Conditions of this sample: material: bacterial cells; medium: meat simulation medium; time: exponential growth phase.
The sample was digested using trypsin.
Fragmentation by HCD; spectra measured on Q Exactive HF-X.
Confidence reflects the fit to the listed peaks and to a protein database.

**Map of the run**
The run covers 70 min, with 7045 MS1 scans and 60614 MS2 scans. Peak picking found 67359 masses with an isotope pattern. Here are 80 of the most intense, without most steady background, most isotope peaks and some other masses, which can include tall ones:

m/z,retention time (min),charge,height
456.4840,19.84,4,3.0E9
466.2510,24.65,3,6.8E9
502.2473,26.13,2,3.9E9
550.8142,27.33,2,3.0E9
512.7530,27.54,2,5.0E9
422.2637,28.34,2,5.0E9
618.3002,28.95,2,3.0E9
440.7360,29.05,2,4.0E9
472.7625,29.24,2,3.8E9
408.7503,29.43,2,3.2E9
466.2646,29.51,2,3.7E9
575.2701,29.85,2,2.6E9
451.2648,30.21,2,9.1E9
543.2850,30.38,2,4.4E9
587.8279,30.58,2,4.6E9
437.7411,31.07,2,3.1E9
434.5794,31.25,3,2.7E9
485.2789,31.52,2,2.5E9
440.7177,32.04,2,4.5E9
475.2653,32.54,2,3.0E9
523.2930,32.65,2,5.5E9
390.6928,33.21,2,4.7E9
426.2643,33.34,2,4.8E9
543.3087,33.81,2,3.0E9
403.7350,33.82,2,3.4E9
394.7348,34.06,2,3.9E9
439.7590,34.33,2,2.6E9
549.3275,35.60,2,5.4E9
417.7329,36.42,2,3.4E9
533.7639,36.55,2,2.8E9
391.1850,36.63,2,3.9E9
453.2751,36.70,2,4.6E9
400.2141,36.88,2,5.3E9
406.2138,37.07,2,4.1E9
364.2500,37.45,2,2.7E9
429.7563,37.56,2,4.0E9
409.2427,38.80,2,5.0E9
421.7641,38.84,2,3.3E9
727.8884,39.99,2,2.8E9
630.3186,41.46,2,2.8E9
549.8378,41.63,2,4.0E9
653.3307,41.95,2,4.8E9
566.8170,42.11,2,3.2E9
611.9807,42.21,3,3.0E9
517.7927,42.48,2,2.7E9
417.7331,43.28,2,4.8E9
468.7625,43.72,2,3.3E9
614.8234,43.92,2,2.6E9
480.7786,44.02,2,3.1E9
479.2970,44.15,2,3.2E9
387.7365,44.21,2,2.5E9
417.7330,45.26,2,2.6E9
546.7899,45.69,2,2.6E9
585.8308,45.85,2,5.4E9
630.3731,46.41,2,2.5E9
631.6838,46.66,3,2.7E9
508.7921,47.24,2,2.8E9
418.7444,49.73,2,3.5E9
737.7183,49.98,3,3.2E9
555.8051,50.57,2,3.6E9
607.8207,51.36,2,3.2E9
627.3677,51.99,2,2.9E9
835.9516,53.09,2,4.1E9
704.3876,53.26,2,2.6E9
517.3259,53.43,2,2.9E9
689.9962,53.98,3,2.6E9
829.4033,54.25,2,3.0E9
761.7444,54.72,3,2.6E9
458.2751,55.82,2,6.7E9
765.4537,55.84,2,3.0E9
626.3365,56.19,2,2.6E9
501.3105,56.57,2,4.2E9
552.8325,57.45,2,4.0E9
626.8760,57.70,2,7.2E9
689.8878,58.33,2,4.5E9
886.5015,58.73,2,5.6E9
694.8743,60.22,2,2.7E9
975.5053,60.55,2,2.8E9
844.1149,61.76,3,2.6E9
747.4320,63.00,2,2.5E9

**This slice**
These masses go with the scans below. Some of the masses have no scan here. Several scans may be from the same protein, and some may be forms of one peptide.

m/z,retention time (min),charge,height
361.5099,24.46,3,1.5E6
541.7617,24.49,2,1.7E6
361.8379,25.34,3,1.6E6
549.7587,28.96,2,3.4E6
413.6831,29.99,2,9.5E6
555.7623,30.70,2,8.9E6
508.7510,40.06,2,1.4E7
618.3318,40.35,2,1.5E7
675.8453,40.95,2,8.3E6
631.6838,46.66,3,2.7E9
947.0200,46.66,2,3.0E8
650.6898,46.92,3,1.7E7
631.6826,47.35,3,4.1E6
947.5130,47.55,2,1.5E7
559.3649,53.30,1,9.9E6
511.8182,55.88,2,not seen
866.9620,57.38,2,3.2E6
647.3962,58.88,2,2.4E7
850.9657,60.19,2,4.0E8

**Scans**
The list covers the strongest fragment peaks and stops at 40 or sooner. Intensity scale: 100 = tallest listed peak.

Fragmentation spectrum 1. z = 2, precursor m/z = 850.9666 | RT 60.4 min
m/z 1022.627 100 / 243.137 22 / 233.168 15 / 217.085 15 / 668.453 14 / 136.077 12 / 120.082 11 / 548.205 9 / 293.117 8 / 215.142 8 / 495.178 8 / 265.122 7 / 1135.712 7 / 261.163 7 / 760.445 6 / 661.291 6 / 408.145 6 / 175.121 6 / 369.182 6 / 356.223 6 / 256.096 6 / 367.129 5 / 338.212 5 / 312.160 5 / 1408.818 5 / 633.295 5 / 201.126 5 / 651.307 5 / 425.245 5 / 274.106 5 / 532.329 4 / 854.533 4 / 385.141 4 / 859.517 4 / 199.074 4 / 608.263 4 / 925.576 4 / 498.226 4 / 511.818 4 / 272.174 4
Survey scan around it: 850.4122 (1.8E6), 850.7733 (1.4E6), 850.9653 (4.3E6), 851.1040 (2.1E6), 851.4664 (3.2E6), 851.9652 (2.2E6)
Peptide candidates: {"YEDGTIPAWPVIIAR": 0.99}
Protein: Phosphoketolase family protein (C122C_1576, A0A9Q3SWF7)
Fragment matches: 175.121 y1; 668.453 y6; 854.533 y7; 925.576 y8; 1022.627 y9; 511.818 y9^2; 1135.712 y10; 1408.818 y13; 293.117 b2; 408.145 b3; 548.205 b5-H2O; 661.291 b6-H2O; 265.122 a2; 215.142 TI internal; 256.096 DGT-H2O internal; 274.106 DGT internal; 136.077 immonium Y

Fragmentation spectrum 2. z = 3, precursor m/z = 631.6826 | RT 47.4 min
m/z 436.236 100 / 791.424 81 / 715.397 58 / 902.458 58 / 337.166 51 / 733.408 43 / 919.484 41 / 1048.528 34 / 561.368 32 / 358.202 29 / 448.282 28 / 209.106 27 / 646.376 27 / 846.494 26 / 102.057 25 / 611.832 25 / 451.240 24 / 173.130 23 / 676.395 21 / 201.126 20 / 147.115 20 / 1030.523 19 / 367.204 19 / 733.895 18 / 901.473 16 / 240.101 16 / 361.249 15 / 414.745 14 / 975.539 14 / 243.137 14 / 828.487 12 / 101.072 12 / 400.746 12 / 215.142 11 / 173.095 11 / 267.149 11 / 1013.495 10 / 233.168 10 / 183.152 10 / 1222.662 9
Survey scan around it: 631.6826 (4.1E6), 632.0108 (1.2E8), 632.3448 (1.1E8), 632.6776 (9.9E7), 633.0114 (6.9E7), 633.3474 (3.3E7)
Peptide candidates: {"AHQVPLSLEQNDLSTLK": 0.99}
Protein: Phosphoketolase family protein (C122C_1576, A0A9Q3SWF7)
Fragment matches: 147.115 y1; 361.249 y3; 448.282 y4; 561.368 y5; 676.395 y6; 209.106 b2; 337.166 b3; 436.236 b4; 267.149 b5^2; 646.376 b6; 733.408 b7; 367.204 b7^2; 846.494 b8; 975.539 b9; 901.473 y8-NH3; 451.240 y8-NH3^2; 1030.523 y9-NH3; 715.397 b7-H2O; 358.202 b7-H2O^2; 828.487 b8-H2O; 414.745 b8-H2O^2; 173.130 LS-CO internal; 201.126 LS internal; 215.142 TL internal; 243.137 LE internal; 101.072 immonium Q; 102.057 immonium E

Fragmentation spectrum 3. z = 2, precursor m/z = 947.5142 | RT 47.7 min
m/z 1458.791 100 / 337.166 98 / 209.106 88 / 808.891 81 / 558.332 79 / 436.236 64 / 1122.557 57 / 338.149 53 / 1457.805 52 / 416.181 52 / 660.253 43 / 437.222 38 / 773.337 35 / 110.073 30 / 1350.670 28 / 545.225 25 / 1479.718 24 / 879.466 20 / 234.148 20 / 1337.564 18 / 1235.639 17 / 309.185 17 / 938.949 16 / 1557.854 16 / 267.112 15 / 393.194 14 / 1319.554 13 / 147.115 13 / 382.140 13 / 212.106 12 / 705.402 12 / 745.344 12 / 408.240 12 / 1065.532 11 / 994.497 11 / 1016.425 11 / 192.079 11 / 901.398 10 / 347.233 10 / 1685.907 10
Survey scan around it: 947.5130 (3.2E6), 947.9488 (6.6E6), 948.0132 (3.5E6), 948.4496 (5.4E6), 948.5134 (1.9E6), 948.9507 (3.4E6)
Peptide candidates: {"AHQVPLSLEQN[Deamidated]DLSTLK": 0.40, "AHQVPLSLEQ[Deamidated]NDLSTLK": 0.10, "none of these": 0.50}
Protein: Phosphoketolase family protein (C122C_1576, A0A9Q3SWF7), if the peptide is right
Fragment matches (top candidate): 147.115 y1; 1458.791 y13; 1557.854 y14; 1685.907 y15; 209.106 b2; 337.166 b3; 436.236 b4; 408.240 a4; 110.073 immonium H

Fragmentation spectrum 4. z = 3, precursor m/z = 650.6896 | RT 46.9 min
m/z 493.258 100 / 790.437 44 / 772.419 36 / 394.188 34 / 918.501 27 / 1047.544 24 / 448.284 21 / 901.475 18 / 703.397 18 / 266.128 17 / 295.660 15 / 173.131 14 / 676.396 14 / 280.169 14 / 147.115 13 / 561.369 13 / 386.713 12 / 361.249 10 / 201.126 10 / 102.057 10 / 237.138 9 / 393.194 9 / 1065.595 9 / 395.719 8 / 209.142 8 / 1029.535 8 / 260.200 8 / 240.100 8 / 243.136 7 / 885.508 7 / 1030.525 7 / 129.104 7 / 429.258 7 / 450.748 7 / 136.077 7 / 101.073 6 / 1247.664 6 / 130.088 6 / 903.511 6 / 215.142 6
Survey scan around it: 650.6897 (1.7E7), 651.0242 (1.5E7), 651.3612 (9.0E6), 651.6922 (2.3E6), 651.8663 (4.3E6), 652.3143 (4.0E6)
Relative to scan 2, the neutral mass is about 57.02 Da heavier. Recurring here: scan 2's y1, y3, y4, y5 and y6. Shifted by that mass, divided by the ion's charge: that scan's b2 to 266.128, b3 to 394.188, b4 to 493.258, b5^2 to 295.660, b6 to 703.397.
Peptide candidates: {"[Carbamidomethyl]-AHQVPLSLEQNDLSTLK": 0.50, "AH[Carbamidomethyl]QVPLSLEQNDLSTLK": 0.20, "none of these": 0.30}
Protein: Phosphoketolase family protein (C122C_1576, A0A9Q3SWF7), if the peptide is right
Fragment matches (top candidate): 147.115 y1; 260.200 y2; 361.249 y3; 448.284 y4; 561.369 y5; 676.396 y6; 790.437 y7; 918.501 y8; 1047.544 y9; 1247.664 y11; 266.128 b2; 394.188 b3; 493.258 b4; 295.660 b5^2; 703.397 b6; 395.719 b7^2; 903.511 b8; 129.104 y1-H2O; 130.088 y1-NH3; 901.475 y8-NH3; 450.748 y8-H2O^2; 1029.535 y9-H2O; 1030.525 y9-NH3; 772.419 b7-H2O; 386.713 b7-H2O^2; 885.508 b8-H2O; 101.073 a1; 173.131 LS-CO internal; 201.126 LS internal; 215.142 TL internal; 243.136 LE internal; 102.057 immonium E

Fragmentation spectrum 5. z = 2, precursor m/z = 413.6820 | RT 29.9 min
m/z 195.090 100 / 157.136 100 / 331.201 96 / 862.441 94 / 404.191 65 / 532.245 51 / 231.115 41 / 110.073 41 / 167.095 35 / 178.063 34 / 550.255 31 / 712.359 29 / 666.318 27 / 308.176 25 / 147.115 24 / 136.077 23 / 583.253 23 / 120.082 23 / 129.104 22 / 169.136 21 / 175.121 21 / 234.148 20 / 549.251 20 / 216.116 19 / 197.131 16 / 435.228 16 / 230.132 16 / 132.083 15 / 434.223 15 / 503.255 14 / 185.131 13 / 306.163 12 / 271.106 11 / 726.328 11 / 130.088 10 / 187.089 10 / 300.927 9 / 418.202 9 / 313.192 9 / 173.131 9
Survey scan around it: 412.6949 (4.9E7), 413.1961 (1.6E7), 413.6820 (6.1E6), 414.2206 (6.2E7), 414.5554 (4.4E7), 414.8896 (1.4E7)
Peptide candidates: {"GWGGPTHD": 0.35, "none of these": 0.65}
Protein: Phosphoketolase family protein (C122C_1576, A0A9Q3SWF7), if the peptide is right
Fragment matches: 271.106 y2; 583.253 y6; 216.116 a2; 110.073 immonium H

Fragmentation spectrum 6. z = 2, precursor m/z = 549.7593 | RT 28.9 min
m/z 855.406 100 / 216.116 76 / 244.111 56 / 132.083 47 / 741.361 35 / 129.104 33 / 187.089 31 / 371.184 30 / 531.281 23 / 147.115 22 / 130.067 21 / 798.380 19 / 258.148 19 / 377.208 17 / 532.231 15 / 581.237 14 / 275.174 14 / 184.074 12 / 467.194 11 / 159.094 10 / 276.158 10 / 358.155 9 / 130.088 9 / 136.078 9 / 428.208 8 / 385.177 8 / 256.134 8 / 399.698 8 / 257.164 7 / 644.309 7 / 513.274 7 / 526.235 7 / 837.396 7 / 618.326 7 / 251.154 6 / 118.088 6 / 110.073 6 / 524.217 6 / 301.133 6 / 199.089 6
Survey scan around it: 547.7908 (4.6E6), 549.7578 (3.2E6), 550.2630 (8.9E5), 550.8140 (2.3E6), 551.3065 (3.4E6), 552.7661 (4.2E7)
Peptide candidates: {"GWGGPTH[Oxidation]DQK": 0.70, "none of these": 0.30}
Protein: Phosphoketolase family protein (C122C_1576, A0A9Q3SWF7), if the peptide is right
Fragment matches: 147.115 y1; 275.174 y2; 644.309 y5; 741.361 y6; 371.184 y6^2; 798.380 y7; 399.698 y7^2; 855.406 y8; 428.208 y8^2; 244.111 b2; 301.133 b3; 358.155 b4; 129.104 y1-H2O; 130.088 y1-NH3; 257.164 y2-H2O; 258.148 y2-NH3; 526.235 y4-NH3; 837.396 y8-H2O; 216.116 a2; 256.134 GPT internal; 467.194 PTH[Oxidation]D internal; 110.073 immonium H; 159.094 immonium W

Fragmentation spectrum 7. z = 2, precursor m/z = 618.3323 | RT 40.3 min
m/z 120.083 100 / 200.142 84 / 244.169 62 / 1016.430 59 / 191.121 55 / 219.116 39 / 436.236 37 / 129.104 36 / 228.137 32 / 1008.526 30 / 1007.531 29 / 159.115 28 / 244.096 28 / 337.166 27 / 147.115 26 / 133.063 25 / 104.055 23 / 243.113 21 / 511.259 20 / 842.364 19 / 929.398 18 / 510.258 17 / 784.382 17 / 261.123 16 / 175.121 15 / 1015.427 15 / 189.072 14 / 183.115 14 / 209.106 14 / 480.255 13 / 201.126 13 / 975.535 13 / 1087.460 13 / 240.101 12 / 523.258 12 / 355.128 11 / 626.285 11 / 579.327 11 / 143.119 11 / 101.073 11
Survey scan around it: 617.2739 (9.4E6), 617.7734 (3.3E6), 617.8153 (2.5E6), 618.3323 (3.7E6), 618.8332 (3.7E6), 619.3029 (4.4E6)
Against scan 2, the neutral mass is about 657.38 Da lighter. Recurring here: that scan's b2, b3, b4 and b9.
Peptide candidates: {"AHQVPLSLEQN": 0.99}
Protein: Phosphoketolase family protein (C122C_1576, A0A9Q3SWF7)
Fragment matches: 133.063 y1; 261.123 y2; 209.106 b2; 337.166 b3; 436.236 b4; 975.535 b9; 243.113 y2-H2O; 244.096 y2-NH3; 101.073 immonium Q

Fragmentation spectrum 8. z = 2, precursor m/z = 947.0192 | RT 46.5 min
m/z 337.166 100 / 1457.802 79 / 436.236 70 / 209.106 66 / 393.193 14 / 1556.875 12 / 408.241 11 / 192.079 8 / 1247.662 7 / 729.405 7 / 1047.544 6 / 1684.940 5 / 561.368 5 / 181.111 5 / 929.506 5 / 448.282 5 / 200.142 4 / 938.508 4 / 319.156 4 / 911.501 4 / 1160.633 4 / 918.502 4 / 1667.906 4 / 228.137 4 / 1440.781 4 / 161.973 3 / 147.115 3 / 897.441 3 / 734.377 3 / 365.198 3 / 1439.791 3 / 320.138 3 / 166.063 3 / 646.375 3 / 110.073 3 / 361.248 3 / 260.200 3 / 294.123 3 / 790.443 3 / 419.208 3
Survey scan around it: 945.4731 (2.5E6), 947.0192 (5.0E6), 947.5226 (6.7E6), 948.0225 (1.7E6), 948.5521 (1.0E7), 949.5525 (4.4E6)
The same neutral mass as scan 2, in a different charge state. Recurring here: that scan's b2, b3, b4, b6, y1, y3, y4 and y5.
Peptide candidates: {"AHQVPLSLEQNDLSTLK": 0.99}
Protein: Phosphoketolase family protein (C122C_1576, A0A9Q3SWF7)
Fragment matches: 147.115 y1; 260.200 y2; 361.248 y3; 448.282 y4; 561.368 y5; 790.443 y7; 918.502 y8; 1047.544 y9; 1160.633 y10; 1247.662 y11; 1457.802 y13; 729.405 y13^2; 1556.875 y14; 1684.940 y15; 911.501 y16^2; 209.106 b2; 337.166 b3; 436.236 b4; 646.375 b6; 1439.791 y13-H2O; 1440.781 y13-NH3; 1667.906 y15-NH3; 319.156 b3-H2O; 320.138 b3-NH3; 419.208 b4-NH3; 181.111 a2; 408.241 a4; 938.508 prec-NH3^2; 200.142 QV-CO internal; 228.137 QV internal; 365.198 HQV internal; 110.073 immonium H

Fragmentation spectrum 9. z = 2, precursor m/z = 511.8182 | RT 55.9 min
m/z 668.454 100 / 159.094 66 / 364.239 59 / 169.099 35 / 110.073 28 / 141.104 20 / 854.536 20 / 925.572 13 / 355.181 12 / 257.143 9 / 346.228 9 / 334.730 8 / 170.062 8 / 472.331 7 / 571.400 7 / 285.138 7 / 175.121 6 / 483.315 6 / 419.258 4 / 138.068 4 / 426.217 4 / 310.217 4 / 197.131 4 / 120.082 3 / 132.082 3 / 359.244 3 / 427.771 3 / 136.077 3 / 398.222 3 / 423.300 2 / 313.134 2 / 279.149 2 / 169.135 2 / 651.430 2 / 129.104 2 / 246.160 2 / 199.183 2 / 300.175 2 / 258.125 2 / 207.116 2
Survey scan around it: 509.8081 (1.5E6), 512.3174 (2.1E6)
Compared with scan 1, this peptide measures about 678.30 Da lighter. Shared peaks include that scan's y1, y6, y7 and y8.
Peptide candidates: {"PAWPVIIAR": 0.99}
Protein: Phosphoketolase family protein (C122C_1576, A0A9Q3SWF7)
Fragment matches: 175.121 y1; 246.160 y2; 359.244 y3; 472.331 y4; 571.400 y5; 668.454 y6; 334.730 y6^2; 854.536 y7; 427.771 y7^2; 925.572 y8; 169.099 b2; 355.181 b3; 651.430 y6-NH3; 419.258 y7-NH3^2; 141.104 a2; 169.135 PV-CO internal; 197.131 PV internal; 258.125 AW internal; 310.217 PVI internal; 423.300 PVII internal; 159.094 immonium W

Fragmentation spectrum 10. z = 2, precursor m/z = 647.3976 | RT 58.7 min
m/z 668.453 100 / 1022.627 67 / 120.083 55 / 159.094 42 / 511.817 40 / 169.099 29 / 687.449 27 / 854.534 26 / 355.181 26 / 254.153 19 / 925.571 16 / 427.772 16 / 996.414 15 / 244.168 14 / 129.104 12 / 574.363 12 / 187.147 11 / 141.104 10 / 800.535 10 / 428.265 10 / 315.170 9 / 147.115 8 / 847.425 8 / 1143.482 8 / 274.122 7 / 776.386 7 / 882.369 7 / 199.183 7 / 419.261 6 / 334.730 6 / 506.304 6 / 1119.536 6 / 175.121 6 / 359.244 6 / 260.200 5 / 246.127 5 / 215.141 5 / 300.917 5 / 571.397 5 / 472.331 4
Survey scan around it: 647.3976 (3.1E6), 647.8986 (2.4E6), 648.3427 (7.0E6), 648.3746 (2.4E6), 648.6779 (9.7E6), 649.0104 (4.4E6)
Relative to scan 9, the neutral mass is about 271.16 Da heavier. Recurring here: that scan's y3, y4, y5, y6, y6^2, y7, y7^2 and y8.
Peptide candidates: {"GTIPAWPVIIAR": 0.99}
Protein: Phosphoketolase family protein (C122C_1576, A0A9Q3SWF7)
Fragment matches: 175.121 y1; 359.244 y3; 472.331 y4; 571.397 y5; 668.453 y6; 334.730 y6^2; 854.534 y7; 427.772 y7^2; 925.571 y8; 1022.627 y9; 511.817 y9^2; 419.261 y7-NH3^2; 254.153 b3-H2O; 244.168 a3; 141.104 PA-CO internal; 169.099 PA internal; 187.147 TI-CO internal; 215.141 TI internal; 355.181 PAW internal; 159.094 immonium W

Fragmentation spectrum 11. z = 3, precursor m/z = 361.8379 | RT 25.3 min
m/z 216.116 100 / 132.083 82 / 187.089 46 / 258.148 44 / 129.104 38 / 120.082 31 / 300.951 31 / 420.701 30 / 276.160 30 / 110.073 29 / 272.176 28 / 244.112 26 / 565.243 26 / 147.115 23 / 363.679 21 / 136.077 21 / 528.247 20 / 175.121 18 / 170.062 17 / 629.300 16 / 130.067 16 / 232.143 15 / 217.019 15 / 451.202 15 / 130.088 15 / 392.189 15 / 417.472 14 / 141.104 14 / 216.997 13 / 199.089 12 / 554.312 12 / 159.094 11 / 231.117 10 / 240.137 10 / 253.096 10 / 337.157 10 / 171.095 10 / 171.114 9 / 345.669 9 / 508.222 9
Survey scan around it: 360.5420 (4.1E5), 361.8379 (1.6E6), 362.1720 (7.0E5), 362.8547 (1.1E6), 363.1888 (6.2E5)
Peptide candidates: {"GWGGPTHDQ[Deamidated]K": 0.99}
Protein: Phosphoketolase family protein (C122C_1576, A0A9Q3SWF7)
Fragment matches: 147.115 y1; 276.160 y2; 528.247 y4; 629.300 y5; 363.679 y6^2; 392.189 y7^2; 420.701 y8^2; 244.112 b2; 129.104 y1-H2O; 130.088 y1-NH3; 258.148 y2-H2O; 216.116 a2; 253.096 HD internal; 451.202 PTHD internal; 110.073 immonium H; 159.094 immonium W

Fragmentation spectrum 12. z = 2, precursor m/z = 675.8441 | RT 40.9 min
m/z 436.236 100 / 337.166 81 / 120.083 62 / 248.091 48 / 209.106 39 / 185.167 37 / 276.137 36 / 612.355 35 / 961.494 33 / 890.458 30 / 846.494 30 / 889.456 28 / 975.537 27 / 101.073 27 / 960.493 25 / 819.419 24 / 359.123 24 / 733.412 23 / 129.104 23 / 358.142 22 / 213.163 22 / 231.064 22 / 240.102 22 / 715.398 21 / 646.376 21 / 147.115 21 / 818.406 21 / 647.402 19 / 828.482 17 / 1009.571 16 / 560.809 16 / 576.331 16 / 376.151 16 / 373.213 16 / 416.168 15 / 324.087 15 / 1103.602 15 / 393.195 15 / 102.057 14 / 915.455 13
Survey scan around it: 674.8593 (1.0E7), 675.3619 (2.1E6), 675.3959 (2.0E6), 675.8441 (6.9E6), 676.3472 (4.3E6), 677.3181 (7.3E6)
Compared with scan 7, the neutral mass is about 115.02 Da heavier. Recurring here: scan 7's b2, b3, b4 and b9. Shifted by that mass: scan 7's y1 to 248.091 (y2 here), y2 to 376.151 (y3 here).
Peptide candidates: {"AHQVPLSLEQND": 0.99}
Protein: Phosphoketolase family protein (C122C_1576, A0A9Q3SWF7)
Fragment matches: 248.091 y2; 376.151 y3; 818.406 y7; 915.455 y8; 209.106 b2; 337.166 b3; 436.236 b4; 646.376 b6; 733.412 b7; 846.494 b8; 975.537 b9; 1103.602 b10; 231.064 y2-NH3; 358.142 y3-H2O; 359.123 y3-NH3; 715.398 b7-H2O; 828.482 b8-H2O; 101.073 immonium Q; 102.057 immonium E

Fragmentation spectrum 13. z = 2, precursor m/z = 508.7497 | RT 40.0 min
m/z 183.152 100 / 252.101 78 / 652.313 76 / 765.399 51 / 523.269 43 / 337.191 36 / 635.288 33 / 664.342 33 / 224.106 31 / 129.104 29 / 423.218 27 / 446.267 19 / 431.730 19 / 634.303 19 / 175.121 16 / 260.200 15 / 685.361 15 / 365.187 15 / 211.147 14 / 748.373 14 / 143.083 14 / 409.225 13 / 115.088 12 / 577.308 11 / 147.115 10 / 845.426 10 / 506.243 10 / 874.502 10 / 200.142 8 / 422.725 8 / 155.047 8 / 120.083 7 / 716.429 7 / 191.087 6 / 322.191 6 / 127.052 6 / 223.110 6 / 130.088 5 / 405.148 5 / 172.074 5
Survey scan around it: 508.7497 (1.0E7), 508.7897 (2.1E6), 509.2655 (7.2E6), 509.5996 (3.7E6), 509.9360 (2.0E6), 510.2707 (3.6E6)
Peptide candidates: {"GN[Ammonia-loss]PIENSFR": 0.50, "none of these": 0.50}
Protein: Phosphoketolase family protein (C122C_1576, A0A9Q3SWF7), if the peptide is right
Fragment matches: 175.121 y1; 322.191 y2; 409.225 y3; 523.269 y4; 652.313 y5; 765.399 y6; 431.730 y7^2; 155.047 b2; 252.101 b3; 365.187 b4; 506.243 y4-NH3; 634.303 y5-H2O; 635.288 y5-NH3; 748.373 y6-NH3; 845.426 y7-NH3; 422.725 y7-H2O^2; 423.218 y7-NH3^2; 127.052 a2; 224.106 a3; 337.191 a4; 183.152 PI-CO internal; 211.147 PI internal; 120.083 immonium F

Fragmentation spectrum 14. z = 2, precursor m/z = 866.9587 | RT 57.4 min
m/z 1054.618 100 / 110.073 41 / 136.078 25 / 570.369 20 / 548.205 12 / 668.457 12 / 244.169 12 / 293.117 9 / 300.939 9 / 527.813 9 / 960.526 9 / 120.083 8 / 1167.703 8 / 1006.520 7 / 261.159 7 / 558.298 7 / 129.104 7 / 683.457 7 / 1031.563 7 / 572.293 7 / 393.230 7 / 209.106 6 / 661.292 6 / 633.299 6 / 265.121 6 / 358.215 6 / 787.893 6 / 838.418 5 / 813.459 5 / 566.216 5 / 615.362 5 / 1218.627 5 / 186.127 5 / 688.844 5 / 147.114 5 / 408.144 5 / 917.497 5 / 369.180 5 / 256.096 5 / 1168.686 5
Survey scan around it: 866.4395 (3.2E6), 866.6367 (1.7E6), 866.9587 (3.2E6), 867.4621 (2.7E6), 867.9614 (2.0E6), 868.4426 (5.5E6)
Peptide candidates: {"YEDGTIPAW[Dioxidation]PVIIAR": 0.40, "none of these": 0.60}
Protein: Phosphoketolase family protein (C122C_1576, A0A9Q3SWF7), if the peptide is right
Fragment matches: 668.457 y6; 1054.618 y9; 527.813 y9^2; 1167.703 y10; 293.117 b2; 408.144 b3; 566.216 b5; 548.205 b5-H2O; 661.292 b6-H2O; 265.121 a2; 136.078 immonium Y

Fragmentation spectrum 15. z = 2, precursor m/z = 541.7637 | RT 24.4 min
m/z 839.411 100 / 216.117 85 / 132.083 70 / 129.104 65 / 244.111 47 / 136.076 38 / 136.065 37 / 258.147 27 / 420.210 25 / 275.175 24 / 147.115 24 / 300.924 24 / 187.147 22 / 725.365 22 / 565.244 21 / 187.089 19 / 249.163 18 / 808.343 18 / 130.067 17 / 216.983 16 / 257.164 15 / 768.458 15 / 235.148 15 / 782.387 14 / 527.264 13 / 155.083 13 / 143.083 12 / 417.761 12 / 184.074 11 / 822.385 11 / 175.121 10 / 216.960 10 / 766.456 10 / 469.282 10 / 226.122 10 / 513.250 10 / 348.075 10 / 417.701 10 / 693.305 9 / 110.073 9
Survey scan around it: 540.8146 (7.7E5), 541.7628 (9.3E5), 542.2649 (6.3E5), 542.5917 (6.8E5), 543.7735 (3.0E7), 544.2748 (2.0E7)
Compared with scan 11, the neutral mass is about 0.98 Da lighter. Recurring here: scan 11's b2 and y1. Shifted by that mass, divided by the ion's charge: scan 11's y2 to 275.175, y4 to 527.264, y8^2 to 420.210.
Peptide candidates: {"GWGGPTHDQK": 0.99}
Protein: Phosphoketolase family protein (C122C_1576, A0A9Q3SWF7)
Fragment matches: 147.115 y1; 275.175 y2; 527.264 y4; 725.365 y6; 782.387 y7; 839.411 y8; 420.210 y8^2; 513.250 y9^2; 244.111 b2; 808.343 b8; 129.104 y1-H2O; 257.164 y2-H2O; 258.147 y2-NH3; 822.385 y8-NH3; 216.117 a2; 155.083 GP internal; 110.073 immonium H

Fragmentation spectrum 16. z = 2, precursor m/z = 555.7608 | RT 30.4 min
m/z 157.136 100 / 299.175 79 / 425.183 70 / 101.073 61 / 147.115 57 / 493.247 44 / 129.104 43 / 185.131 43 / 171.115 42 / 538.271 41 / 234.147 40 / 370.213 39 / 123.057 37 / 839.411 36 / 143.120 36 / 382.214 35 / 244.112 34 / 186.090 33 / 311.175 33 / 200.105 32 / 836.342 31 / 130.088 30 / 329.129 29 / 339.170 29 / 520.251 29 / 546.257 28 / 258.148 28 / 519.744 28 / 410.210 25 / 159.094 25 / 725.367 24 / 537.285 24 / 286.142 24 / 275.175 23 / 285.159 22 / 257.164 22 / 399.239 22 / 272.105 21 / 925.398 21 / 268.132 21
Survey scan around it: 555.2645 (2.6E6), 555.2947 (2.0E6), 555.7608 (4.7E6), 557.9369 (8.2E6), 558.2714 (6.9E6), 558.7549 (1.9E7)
Relative to scan 15, this peptide measures about 27.99 Da heavier. The peaks in common include that scan's y1, y2, y6 and y8. Moved by the same mass: that scan's b2 to 272.105, b8 to 836.342.
Peptide candidates: {"[Formyl]-GWGGPTHDQK": 0.80, "none of these": 0.20}
Protein: Phosphoketolase family protein (C122C_1576, A0A9Q3SWF7), if the peptide is right
Fragment matches: 147.115 y1; 275.175 y2; 725.367 y6; 839.411 y8; 272.105 b2; 329.129 b3; 836.342 b8; 129.104 y1-H2O; 130.088 y1-NH3; 257.164 y2-H2O; 258.148 y2-NH3; 244.112 a2; 101.073 immonium Q; 159.094 immonium W

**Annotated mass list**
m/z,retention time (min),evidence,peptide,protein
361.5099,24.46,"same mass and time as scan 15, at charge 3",GWGGPTHDQK,Phosphoketolase family protein (A0A9Q3SWF7)
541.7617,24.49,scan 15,GWGGPTHDQK,Phosphoketolase family protein (A0A9Q3SWF7)
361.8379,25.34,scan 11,GWGGPTHDQ[Deamidated]K,Phosphoketolase family protein (A0A9Q3SWF7)
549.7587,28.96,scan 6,GWGGPTH[Oxidation]DQK (uncertain),"Phosphoketolase family protein (A0A9Q3SWF7), if the peptide is right"
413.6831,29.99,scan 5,GWGGPTHD (only a guess),"Phosphoketolase family protein (A0A9Q3SWF7), if the peptide is right"
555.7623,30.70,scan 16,[Formyl]-GWGGPTHDQK (uncertain),"Phosphoketolase family protein (A0A9Q3SWF7), if the peptide is right"
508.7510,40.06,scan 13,GN[Ammonia-loss]PIENSFR (only a guess),"Phosphoketolase family protein (A0A9Q3SWF7), if the peptide is right"
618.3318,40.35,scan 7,AHQVPLSLEQN,Phosphoketolase family protein (A0A9Q3SWF7)
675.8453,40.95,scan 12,AHQVPLSLEQND,Phosphoketolase family protein (A0A9Q3SWF7)
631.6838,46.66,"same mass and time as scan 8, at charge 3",AHQVPLSLEQNDLSTLK,Phosphoketolase family protein (A0A9Q3SWF7)
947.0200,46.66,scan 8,AHQVPLSLEQNDLSTLK,Phosphoketolase family protein (A0A9Q3SWF7)
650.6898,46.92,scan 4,[Carbamidomethyl]-AHQVPLSLEQNDLSTLK (uncertain),"Phosphoketolase family protein (A0A9Q3SWF7), if the peptide is right"
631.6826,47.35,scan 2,AHQVPLSLEQNDLSTLK,Phosphoketolase family protein (A0A9Q3SWF7)
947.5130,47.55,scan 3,AHQVPLSLEQN[Deamidated]DLSTLK (only a guess),"Phosphoketolase family protein (A0A9Q3SWF7), if the peptide is right"
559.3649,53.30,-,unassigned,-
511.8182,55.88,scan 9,PAWPVIIAR,Phosphoketolase family protein (A0A9Q3SWF7)
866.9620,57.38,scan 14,YEDGTIPAW[Dioxidation]PVIIAR (only a guess),"Phosphoketolase family protein (A0A9Q3SWF7), if the peptide is right"
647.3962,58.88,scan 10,GTIPAWPVIIAR,Phosphoketolase family protein (A0A9Q3SWF7)
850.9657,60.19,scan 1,YEDGTIPAWPVIIAR,Phosphoketolase family protein (A0A9Q3SWF7)

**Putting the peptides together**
- Scans 1, 2, 7, 8, 9, 10, 11, 12 and 15: 7 peptides of Phosphoketolase family protein (C122C_1576, A0A9Q3SWF7). These scans cover residues 277-291, 295-304 and 314-330 of its 817 residues. Scans 3, 4, 5, 6, 13, 14 and 16 may belong here too.